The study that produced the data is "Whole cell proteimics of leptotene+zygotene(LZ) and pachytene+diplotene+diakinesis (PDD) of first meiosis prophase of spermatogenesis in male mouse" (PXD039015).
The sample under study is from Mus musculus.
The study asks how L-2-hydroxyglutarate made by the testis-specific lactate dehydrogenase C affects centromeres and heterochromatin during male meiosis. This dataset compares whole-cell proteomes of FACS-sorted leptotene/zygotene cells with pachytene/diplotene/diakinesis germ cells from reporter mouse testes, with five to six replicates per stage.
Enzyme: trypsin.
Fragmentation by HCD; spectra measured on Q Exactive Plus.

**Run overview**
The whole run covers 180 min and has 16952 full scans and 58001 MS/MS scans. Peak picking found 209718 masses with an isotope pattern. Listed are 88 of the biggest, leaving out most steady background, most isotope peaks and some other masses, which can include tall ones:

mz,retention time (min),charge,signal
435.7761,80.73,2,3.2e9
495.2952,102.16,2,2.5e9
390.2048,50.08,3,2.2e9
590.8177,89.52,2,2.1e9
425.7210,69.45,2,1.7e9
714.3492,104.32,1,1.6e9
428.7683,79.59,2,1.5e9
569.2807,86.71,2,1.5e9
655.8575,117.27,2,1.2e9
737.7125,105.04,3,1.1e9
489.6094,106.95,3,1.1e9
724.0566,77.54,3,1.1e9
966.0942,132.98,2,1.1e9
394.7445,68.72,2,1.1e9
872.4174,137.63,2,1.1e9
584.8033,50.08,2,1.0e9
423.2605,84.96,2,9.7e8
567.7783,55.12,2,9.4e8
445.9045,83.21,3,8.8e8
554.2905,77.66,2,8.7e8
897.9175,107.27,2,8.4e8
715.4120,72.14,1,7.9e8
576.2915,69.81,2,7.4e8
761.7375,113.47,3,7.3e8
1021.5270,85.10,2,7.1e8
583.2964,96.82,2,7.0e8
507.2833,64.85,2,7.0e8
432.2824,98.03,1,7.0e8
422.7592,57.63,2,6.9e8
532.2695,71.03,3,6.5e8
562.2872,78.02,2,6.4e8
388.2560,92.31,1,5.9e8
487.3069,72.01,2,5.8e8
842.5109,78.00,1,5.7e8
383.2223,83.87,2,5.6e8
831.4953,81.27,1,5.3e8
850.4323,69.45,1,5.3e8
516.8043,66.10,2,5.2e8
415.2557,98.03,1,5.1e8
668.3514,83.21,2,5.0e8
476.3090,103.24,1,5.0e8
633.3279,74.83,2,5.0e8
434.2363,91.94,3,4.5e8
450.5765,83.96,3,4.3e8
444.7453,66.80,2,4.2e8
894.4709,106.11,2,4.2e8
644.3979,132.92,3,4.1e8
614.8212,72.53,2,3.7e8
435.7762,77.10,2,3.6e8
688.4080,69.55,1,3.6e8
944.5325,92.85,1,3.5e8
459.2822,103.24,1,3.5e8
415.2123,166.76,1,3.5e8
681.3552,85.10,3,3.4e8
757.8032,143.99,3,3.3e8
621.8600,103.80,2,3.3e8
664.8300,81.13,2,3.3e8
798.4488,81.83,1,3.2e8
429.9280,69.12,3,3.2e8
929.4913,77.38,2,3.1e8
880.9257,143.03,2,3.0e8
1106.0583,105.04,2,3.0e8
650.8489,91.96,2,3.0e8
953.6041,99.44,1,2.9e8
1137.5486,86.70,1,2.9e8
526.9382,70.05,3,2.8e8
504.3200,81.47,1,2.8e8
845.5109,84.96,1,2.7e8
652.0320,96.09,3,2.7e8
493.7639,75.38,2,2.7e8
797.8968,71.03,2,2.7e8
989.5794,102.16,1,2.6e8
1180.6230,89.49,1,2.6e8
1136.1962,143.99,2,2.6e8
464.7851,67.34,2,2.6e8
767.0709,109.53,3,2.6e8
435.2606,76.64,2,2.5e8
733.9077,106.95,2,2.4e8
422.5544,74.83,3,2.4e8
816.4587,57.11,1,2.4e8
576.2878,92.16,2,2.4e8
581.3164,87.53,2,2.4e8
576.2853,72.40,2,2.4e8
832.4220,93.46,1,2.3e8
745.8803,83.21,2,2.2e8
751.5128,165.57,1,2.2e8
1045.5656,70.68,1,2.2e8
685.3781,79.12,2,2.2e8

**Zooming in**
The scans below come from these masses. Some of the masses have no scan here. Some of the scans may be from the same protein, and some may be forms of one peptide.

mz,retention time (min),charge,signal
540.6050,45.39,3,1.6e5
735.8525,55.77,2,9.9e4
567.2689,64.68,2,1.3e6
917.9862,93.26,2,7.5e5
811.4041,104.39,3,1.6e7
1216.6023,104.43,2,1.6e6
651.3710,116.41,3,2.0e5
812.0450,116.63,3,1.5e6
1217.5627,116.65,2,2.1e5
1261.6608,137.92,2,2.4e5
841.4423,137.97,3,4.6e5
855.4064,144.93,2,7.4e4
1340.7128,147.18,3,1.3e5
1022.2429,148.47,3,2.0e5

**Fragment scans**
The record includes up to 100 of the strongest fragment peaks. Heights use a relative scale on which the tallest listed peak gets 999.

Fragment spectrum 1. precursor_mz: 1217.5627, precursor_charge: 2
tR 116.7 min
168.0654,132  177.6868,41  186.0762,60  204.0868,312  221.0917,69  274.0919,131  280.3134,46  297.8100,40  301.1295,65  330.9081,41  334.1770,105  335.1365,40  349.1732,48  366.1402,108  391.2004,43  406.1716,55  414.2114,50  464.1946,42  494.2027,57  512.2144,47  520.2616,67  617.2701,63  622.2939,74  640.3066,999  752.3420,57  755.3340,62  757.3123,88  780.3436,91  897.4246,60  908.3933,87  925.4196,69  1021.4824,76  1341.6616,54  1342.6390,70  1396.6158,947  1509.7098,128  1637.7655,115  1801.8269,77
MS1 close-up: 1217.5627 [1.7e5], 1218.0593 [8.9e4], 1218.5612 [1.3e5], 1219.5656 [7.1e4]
Peaks accounted for: {"y3 +SDK": 349.17, "y6 +PGH": 640.31, "y7 +D": 755.33, "y12": 1396.62, "y13 +I": 1509.71, "y15 +GA": 1637.77, "b2 +GY": 221.09, "b3 +I": 334.18, "b4 +W": 520.26, "b8": 925.42, "y6-H2O": 622.29, "b5-NH3": 617.27, "b6-NH3": 780.34, "b8-NH3": 908.39, "b9-NH3": 1021.48, "a8": 897.42, "int WN": 301.13, "int NYG": 335.14, "int NYGA": 406.17, "int IWN": 414.21, "int WNY": 464.19, "int PGHSD": 494.20, "int PQTWED": 757.31}
Leading candidate: GYIWNYGAIPQTWEDPGHSDK
Confidence: high
Source protein: Inorganic pyrophosphatase (Ppa1, Q9D819)

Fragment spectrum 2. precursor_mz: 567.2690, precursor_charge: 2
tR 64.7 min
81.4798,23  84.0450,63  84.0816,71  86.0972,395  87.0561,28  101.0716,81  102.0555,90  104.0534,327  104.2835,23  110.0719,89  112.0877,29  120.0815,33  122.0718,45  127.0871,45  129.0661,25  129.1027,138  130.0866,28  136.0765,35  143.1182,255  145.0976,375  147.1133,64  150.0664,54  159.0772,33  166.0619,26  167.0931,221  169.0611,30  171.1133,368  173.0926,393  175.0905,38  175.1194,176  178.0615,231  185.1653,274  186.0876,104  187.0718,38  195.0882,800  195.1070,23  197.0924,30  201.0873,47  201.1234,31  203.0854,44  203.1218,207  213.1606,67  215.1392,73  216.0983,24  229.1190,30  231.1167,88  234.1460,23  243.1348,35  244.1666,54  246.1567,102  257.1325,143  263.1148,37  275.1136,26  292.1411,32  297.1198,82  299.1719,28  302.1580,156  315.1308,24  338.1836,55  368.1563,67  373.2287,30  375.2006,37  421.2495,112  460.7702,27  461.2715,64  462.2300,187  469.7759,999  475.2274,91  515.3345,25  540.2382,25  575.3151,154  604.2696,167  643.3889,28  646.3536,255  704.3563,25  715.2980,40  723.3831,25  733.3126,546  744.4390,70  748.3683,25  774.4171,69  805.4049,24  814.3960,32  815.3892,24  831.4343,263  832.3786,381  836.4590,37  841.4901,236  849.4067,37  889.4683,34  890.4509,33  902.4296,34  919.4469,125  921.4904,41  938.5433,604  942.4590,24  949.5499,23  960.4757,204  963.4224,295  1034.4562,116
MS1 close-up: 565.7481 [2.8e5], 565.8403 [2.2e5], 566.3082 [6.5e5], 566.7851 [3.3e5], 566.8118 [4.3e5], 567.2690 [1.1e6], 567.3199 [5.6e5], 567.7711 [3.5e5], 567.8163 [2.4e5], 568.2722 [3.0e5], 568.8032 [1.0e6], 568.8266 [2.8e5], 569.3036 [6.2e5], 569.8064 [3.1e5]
Peaks accounted for: {"y1 +R": 175.12, "y4 +NGE": 475.23, "y5 +E": 604.27, "y6 +E": 733.31, "y7 +V": 832.38, "y8 +M": 963.42, "y9 +A": 1034.46, "b2 +VA": 171.11, "y6-H2O": 715.30, "a2": 143.12, "imm E-H2O": 84.05, "imm N": 87.06, "imm E": 102.06, "imm M": 104.05, "imm R-NH3": 112.09}
Leading candidate: VAMVEENGER
Confidence: very high
Source protein: NudC domain-containing protein 3 (Nudcd3, Q8R1N4)
Likely interfering peptide: GHPPTQILNR, 2+, precursor 566.82. Ions: b2 195.09, b3 292.14, y4 515.33, y5 643.39, y6 744.44, y7 841.49, y8 938.54

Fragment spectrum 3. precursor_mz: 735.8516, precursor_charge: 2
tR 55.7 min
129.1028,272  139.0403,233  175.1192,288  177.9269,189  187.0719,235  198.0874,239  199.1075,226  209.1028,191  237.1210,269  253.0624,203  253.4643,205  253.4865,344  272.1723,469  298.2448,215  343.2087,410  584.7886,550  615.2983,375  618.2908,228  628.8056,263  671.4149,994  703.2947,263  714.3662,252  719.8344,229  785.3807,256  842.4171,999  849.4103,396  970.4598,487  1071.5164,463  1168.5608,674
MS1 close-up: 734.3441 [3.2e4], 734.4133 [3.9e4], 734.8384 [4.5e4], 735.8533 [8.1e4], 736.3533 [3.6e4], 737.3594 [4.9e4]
Peaks accounted for: {"y1 +R": 175.12, "y2 +P": 272.17, "y3 +A": 343.21, "y6 +QNE": 714.37, "y7 +A": 785.38, "y8 +G": 842.42, "y9 +Q": 970.46, "y10 +T": 1071.52, "y11 +P": 1168.56, "y11++": 584.79, "b3-H2O": 198.09, "int PT": 199.11}
Leading candidate: AGSSPTQGAQNEAPR
Confidence: very high
Source protein: Transcription factor 20 (Tcf20, Q9EPQ8)

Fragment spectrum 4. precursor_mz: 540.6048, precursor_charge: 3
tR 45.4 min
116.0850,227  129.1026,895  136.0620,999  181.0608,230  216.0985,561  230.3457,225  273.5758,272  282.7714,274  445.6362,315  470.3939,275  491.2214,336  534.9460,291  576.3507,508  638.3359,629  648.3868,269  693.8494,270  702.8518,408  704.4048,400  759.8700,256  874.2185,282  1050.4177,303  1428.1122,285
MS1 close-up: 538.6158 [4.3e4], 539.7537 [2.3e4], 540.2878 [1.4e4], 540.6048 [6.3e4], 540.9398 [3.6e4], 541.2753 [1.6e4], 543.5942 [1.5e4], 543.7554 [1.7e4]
Peaks accounted for: {"y5": 576.35, "y6 +Q": 704.40, "y11++": 638.34, "y12++ +E": 702.85, "y13++ +N": 759.87, "b2 +TN": 216.10, "y1-H2O": 129.10, "y12-H2O++": 693.85}
Leading candidate: TNEDDVNKQSSVRK
Confidence: high
Source protein: Uncharacterized protein KIAA1143 homolog (Q8K039)

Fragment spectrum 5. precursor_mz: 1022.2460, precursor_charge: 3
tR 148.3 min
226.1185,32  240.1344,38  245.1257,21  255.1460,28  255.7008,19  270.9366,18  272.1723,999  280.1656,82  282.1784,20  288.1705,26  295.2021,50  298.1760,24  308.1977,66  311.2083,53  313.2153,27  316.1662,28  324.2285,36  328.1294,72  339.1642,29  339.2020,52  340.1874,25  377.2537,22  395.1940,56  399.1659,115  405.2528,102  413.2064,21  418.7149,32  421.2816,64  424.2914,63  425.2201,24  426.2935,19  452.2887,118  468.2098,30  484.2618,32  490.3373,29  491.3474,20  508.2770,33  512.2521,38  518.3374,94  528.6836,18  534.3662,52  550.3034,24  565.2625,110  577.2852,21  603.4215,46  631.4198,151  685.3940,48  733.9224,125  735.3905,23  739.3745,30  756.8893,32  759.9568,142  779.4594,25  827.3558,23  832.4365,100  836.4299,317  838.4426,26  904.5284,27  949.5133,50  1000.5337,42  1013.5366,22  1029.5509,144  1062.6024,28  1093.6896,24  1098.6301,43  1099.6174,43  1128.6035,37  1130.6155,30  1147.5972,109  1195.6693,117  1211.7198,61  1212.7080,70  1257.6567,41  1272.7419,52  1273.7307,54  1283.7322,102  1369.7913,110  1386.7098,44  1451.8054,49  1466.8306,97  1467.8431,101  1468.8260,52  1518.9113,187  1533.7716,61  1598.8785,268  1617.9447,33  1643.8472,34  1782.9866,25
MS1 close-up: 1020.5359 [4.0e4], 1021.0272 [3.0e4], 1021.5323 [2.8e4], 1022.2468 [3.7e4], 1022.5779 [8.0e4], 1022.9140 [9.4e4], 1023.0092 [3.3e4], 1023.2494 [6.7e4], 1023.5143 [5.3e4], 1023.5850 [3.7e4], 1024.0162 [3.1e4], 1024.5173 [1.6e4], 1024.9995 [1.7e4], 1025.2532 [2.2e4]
Peaks accounted for: {"y2 +PR": 272.17, "y7": 739.37, "y8 +P": 836.43, "y8++": 418.71, "y9 +L": 949.51, "y10 +L": 1062.60, "y12 +PL": 1272.74, "y13 +P": 1369.79, "y13++": 685.39, "y14 +P": 1466.83, "y14++": 733.92, "b3 +GPA": 226.12, "b4 +L": 339.20, "b5 +L": 452.29, "b11": 1099.62, "b13 +LA": 1283.73, "b15 +PA": 1451.81, "b16 +F": 1598.88, "y2-NH3": 255.15, "b12-NH3": 1195.67, "a4": 311.21, "a5": 424.29, "int APA": 240.13, "int LPP": 308.20, "int PAF": 316.17, "int LLP": 324.23, "int LPPP": 405.25, "int LLPP": 421.28, "int PPTGD": 468.21, "int PPPLL": 518.34, "int PPLLL": 534.37, "int PPPTGD": 565.26, "int PPPLLL": 631.42, "y14 M+1": 1467.84}
Leading candidate: GPALLPPPPQMLAPAFPPPLLLPPPTGDPR
Confidence: high
Source protein: Papillary Renal Cell carcinoma (Translocation-associated) (Prcc, Q9EQC8)

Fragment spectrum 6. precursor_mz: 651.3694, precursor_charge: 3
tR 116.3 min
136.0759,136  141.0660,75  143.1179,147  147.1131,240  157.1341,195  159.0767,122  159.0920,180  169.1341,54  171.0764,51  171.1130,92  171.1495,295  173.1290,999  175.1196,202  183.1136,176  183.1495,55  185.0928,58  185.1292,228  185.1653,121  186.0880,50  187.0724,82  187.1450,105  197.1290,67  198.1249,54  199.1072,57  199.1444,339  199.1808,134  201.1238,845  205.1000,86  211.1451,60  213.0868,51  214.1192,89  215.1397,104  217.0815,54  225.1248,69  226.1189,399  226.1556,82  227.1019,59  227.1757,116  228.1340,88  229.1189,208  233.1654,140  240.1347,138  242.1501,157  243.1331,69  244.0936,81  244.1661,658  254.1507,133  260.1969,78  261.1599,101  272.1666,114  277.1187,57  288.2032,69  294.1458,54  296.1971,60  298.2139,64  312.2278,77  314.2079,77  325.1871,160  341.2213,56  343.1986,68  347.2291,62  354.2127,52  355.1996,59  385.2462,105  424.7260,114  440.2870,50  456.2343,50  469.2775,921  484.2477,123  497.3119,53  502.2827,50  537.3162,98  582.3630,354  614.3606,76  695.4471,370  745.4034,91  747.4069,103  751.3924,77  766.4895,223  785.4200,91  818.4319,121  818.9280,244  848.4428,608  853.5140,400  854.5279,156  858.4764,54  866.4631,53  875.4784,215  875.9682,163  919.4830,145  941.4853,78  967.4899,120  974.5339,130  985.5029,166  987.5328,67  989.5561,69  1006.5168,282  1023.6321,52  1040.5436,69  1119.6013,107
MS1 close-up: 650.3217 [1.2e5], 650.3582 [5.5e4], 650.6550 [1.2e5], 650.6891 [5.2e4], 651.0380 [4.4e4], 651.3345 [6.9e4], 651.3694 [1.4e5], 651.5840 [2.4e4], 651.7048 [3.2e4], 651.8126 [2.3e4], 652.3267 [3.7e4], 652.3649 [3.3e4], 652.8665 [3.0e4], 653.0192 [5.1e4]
Peaks accounted for: {"y1 +K": 147.11, "y2 +P": 244.17, "y4 +PQ": 469.28, "y5 +L": 582.36, "y6 +L": 695.45, "y7 +A": 766.49, "y8 +S": 853.51, "y10 +GL": 1023.63, "b2 +VV": 199.14, "b3 +L": 312.23, "b4 +Q": 440.29, "b5 +G": 497.31, "b11": 985.50, "y2-H2O": 226.16, "y3-H2O": 354.21, "y3-NH3": 355.20, "y16-H2O++": 747.41, "b11-H2O": 967.49, "a2": 171.15, "int GEG": 244.09, "int ALL": 298.21, "int VLQ": 341.22, "int LSAL": 385.25}
Leading candidate: VVLQGSGEGTGLSALLPQPK picked at isotope +1
Confidence: very high
Source protein: Papillary Renal Cell carcinoma (Translocation-associated) (Prcc, Q9EQC8)

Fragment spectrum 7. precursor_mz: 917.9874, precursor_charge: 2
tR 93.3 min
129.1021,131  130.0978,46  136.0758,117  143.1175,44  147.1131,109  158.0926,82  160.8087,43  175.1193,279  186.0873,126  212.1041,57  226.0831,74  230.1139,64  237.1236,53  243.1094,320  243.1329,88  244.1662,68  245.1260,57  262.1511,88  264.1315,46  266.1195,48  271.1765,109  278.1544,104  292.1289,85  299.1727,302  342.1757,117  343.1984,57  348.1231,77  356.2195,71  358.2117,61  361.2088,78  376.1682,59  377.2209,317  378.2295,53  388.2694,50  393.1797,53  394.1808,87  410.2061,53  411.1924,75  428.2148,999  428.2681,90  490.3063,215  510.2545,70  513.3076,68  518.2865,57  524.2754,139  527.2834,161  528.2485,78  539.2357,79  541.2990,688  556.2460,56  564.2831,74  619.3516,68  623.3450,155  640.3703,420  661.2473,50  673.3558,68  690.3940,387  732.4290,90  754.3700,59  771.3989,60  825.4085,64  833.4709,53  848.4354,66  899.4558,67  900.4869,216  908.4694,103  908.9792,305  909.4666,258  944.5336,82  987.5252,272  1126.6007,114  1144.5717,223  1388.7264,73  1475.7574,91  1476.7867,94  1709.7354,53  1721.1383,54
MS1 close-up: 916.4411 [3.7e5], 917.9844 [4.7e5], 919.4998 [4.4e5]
Peaks accounted for: {"y1 +R": 175.12, "y2 +S": 262.15, "y6": 690.39, "y9 +PAE": 987.53, "b2 +NQ": 243.11, "b3 +V": 342.18, "b10": 1144.57, "y1-NH3": 158.09, "y2-NH3": 245.13, "y3-NH3": 358.21, "y10-NH3": 1126.60, "y12-NH3": 1388.73, "y13-NH3": 1475.76, "b2-NH3": 226.08, "b10-NH3++": 564.28, "precursor-H2O++": 908.47, "precursor-NH3++": 908.98, "imm Y": 136.08}
Leading candidate: NQVSYVRPAEPAFLSR picked at isotope +1
Confidence: high
Source protein: Uncharacterized protein KIAA1143 homolog (Q8K039)

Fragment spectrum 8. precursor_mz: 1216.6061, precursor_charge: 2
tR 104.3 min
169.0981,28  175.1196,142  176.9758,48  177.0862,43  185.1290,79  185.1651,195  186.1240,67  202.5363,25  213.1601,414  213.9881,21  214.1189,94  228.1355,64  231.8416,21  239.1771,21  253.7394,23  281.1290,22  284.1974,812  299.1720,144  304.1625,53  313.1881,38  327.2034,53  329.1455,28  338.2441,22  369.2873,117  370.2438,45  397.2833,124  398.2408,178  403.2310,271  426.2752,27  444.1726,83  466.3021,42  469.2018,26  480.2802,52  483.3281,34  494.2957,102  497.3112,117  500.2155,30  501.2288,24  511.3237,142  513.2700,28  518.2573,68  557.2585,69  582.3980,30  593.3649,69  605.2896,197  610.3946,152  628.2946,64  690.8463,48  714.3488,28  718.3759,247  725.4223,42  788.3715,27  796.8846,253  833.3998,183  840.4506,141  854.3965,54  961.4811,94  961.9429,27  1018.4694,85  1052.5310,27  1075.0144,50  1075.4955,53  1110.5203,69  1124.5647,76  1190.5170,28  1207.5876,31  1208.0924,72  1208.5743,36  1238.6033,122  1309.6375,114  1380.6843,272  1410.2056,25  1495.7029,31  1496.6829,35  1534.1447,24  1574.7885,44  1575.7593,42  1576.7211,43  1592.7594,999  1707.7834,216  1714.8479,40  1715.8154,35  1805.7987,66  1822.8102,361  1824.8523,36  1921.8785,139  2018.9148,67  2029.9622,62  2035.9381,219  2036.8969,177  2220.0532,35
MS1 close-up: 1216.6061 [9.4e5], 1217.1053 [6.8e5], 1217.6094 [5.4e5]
Peaks accounted for: {"y1 +R": 175.12, "y2 +E": 304.16, "y3 +V": 403.23, "y4 +D": 518.26, "y5 +S": 605.29, "y6 +I": 718.38, "y7 +D": 833.40, "y9 +YK": 1124.56, "y10 +N": 1238.60, "y11 +A": 1309.64, "y12 +A": 1380.68, "y12++": 690.85, "y13 +D": 1495.70, "y14 +P": 1592.76, "y14++": 796.88, "y15 +D": 1707.78, "y15++": 854.40, "y16 +D": 1822.81, "y17 +V": 1921.88, "y18 +N": 2035.94, "y18++": 1018.47, "y19++ +I": 1075.01, "y20 +A": 2220.05, "y20++": 1110.52, "b2 +VI": 213.16, "b3 +A": 284.20, "b4 +I": 397.28, "b5 +N": 511.32, "b6 +V": 610.39, "b7 +D": 725.42, "b8 +D": 840.45, "b10 +PD": 1052.53, "b16": 1714.85, "b19 +ISD": 2029.96, "y4-NH3": 501.23, "y14-NH3++": 788.37, "y16-NH3": 1805.80, "y18-NH3": 2018.91, "b5-NH3": 494.30, "b6-NH3": 593.36, "a2": 185.17, "a4": 369.29, "a5": 483.33, "a6": 582.40, "precursor-H2O++": 1207.59, "precursor-NH3++": 1208.09, "int IA": 185.13, "int NV-CO": 186.12, "int NV": 214.12, "int IN": 228.14, "int AIN": 299.17, "int INV": 327.20, "int NVD": 329.15, "int AINV": 398.24, "int NVDD": 444.17, "int PDAAN": 469.20}
Leading candidate: VIAINVDDPDAANYKDISDVER
Confidence: very high
Source protein: Inorganic pyrophosphatase (Ppa1, Q9D819)

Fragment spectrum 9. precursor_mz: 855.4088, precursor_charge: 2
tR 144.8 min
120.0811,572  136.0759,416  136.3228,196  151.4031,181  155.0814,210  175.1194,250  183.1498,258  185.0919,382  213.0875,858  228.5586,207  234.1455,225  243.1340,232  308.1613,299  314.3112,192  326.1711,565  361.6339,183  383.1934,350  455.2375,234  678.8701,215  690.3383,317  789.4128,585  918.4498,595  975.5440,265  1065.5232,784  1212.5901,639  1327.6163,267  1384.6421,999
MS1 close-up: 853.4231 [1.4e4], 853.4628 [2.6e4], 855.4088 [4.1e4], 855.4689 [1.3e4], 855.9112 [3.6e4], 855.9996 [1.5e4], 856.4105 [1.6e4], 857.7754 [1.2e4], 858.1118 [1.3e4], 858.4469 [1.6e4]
Peaks accounted for: {"y1 +R": 175.12, "y6": 690.34, "y7 +V": 789.41, "y8 +E": 918.45, "y9 +F": 1065.52, "y10 +F": 1212.59, "y11 +D": 1327.62, "y12 +G": 1384.64, "b2 +DP": 213.09, "b3 +L": 326.17, "b4 +G": 383.19, "b3-H2O": 308.16, "a2": 185.09, "int EL": 243.13, "imm F": 120.08}
Leading candidate: DPLGDFFEVESELGR
Confidence: very high
Source protein: Calcium/calmodulin-dependent protein kinase type IV (Camk4, P08414)

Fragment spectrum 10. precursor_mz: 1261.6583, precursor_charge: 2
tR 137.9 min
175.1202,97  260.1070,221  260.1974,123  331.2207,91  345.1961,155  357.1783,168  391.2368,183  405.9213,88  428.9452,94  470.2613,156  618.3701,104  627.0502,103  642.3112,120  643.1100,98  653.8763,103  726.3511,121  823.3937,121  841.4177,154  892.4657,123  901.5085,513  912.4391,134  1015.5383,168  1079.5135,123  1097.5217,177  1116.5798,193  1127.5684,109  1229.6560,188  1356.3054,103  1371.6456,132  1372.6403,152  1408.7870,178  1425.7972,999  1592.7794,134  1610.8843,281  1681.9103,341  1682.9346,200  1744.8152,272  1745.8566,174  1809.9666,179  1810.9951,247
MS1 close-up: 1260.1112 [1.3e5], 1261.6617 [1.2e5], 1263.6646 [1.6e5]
Peaks accounted for: {"y2 +IK": 260.20, "y3 +M": 391.24, "y5 +NI": 618.37, "y7 +PW": 901.51, "y8 +N": 1015.54, "y9 +T": 1116.58, "y10 +L": 1229.66, "y12 +PV": 1425.80, "y14 +GQ": 1610.88, "y15 +A": 1681.91, "y17 +GA": 1809.97, "b4": 357.18, "b5 +L": 470.26, "b7 +GD": 642.31, "b10 +AGA": 841.42, "b11 +A": 912.44, "b13 +GQ": 1097.52, "y12-NH3": 1408.79, "b10-H2O": 823.39, "b13-H2O": 1079.51}
Leading candidate: GGLELGDAGAAGQPVLTNPWNIMIK
Confidence: very high
Source protein: Deoxynucleotidyltransferase terminal-interacting protein 1 (Dnttip1, Q99LB0)

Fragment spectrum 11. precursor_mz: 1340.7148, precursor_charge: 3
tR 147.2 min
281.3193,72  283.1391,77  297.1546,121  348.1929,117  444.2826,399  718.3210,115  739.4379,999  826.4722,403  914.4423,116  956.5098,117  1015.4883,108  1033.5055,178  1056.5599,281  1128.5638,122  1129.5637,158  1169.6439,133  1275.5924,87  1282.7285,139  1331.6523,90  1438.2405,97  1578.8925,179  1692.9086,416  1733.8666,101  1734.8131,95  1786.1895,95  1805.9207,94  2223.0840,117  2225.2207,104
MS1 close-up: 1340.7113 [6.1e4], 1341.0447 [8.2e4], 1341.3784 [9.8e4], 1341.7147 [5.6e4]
Peaks accounted for: {"y4": 444.28, "y7 +PPT": 739.44, "y8 +S": 826.47, "y10 +TE": 1056.56, "y11 +L": 1169.64, "y12 +L": 1282.73, "y17": 1692.91, "b8": 718.32, "b11 +TLT": 1033.51, "b10-H2O": 914.44, "b11-H2O": 1015.49, "b12-NH3": 1129.56, "int GGPA": 283.14, "int PAQ": 297.15}
Leading candidate: LTGGGSNMTLTLPLNNLVNTSDIGGPAQLLTESPPTPLSK picked at isotope +1
Confidence: moderate
Source protein: Transcription factor Sp2 (Sp2, Q9D2H6), if the peptide is right

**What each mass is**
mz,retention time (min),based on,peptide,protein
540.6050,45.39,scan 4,TNEDDVNKQSSVRK,Uncharacterized protein KIAA1143 homolog (Q8K039)
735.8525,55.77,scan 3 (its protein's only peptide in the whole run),AGSSPTQGAQNEAPR,Tcf20 (rests on one peptide)
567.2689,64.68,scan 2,VAMVEENGER,Nudcd3
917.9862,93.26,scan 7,NQVSYVRPAEPAFLSR picked at isotope +1,Uncharacterized protein KIAA1143 homolog (Q8K039)
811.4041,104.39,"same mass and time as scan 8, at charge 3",VIAINVDDPDAANYKDISDVER,Ppa1
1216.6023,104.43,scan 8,VIAINVDDPDAANYKDISDVER,Ppa1
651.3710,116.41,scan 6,VVLQGSGEGTGLSALLPQPK picked at isotope +1,Prcc
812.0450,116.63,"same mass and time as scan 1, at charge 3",GYIWNYGAIPQTWEDPGHSDK,Ppa1
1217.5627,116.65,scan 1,GYIWNYGAIPQTWEDPGHSDK,Ppa1
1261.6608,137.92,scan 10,GGLELGDAGAAGQPVLTNPWNIMIK,Dnttip1
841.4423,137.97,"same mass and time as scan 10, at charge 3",GGLELGDAGAAGQPVLTNPWNIMIK,Dnttip1
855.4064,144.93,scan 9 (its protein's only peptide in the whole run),DPLGDFFEVESELGR,Camk4 (rests on one peptide)
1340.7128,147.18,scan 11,LTGGGSNMTLTLPLNNLVNTSDIGGPAQLLTESPPTPLSK picked at isotope +1 (uncertain),"Sp2, if the peptide is right"
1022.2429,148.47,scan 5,GPALLPPPPQMLAPAFPPPLLLPPPTGDPR,Prcc

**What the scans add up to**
- Scans 1 and 8: 2 peptides of Inorganic pyrophosphatase (Ppa1, Q9D819). These scans cover residues 89-109 and 156-177 of its 289 residues.
- Scans 4 and 7: 2 peptides of Uncharacterized protein KIAA1143 homolog (Q8K039). These scans cover residues 5-20 and 121-134 of its 155 residues.
- Scans 5 and 6: 2 peptides of Papillary Renal Cell carcinoma (Translocation-associated) (Prcc, Q9EQC8). These scans cover residues 49-78 and 169-188 of its 491 residues.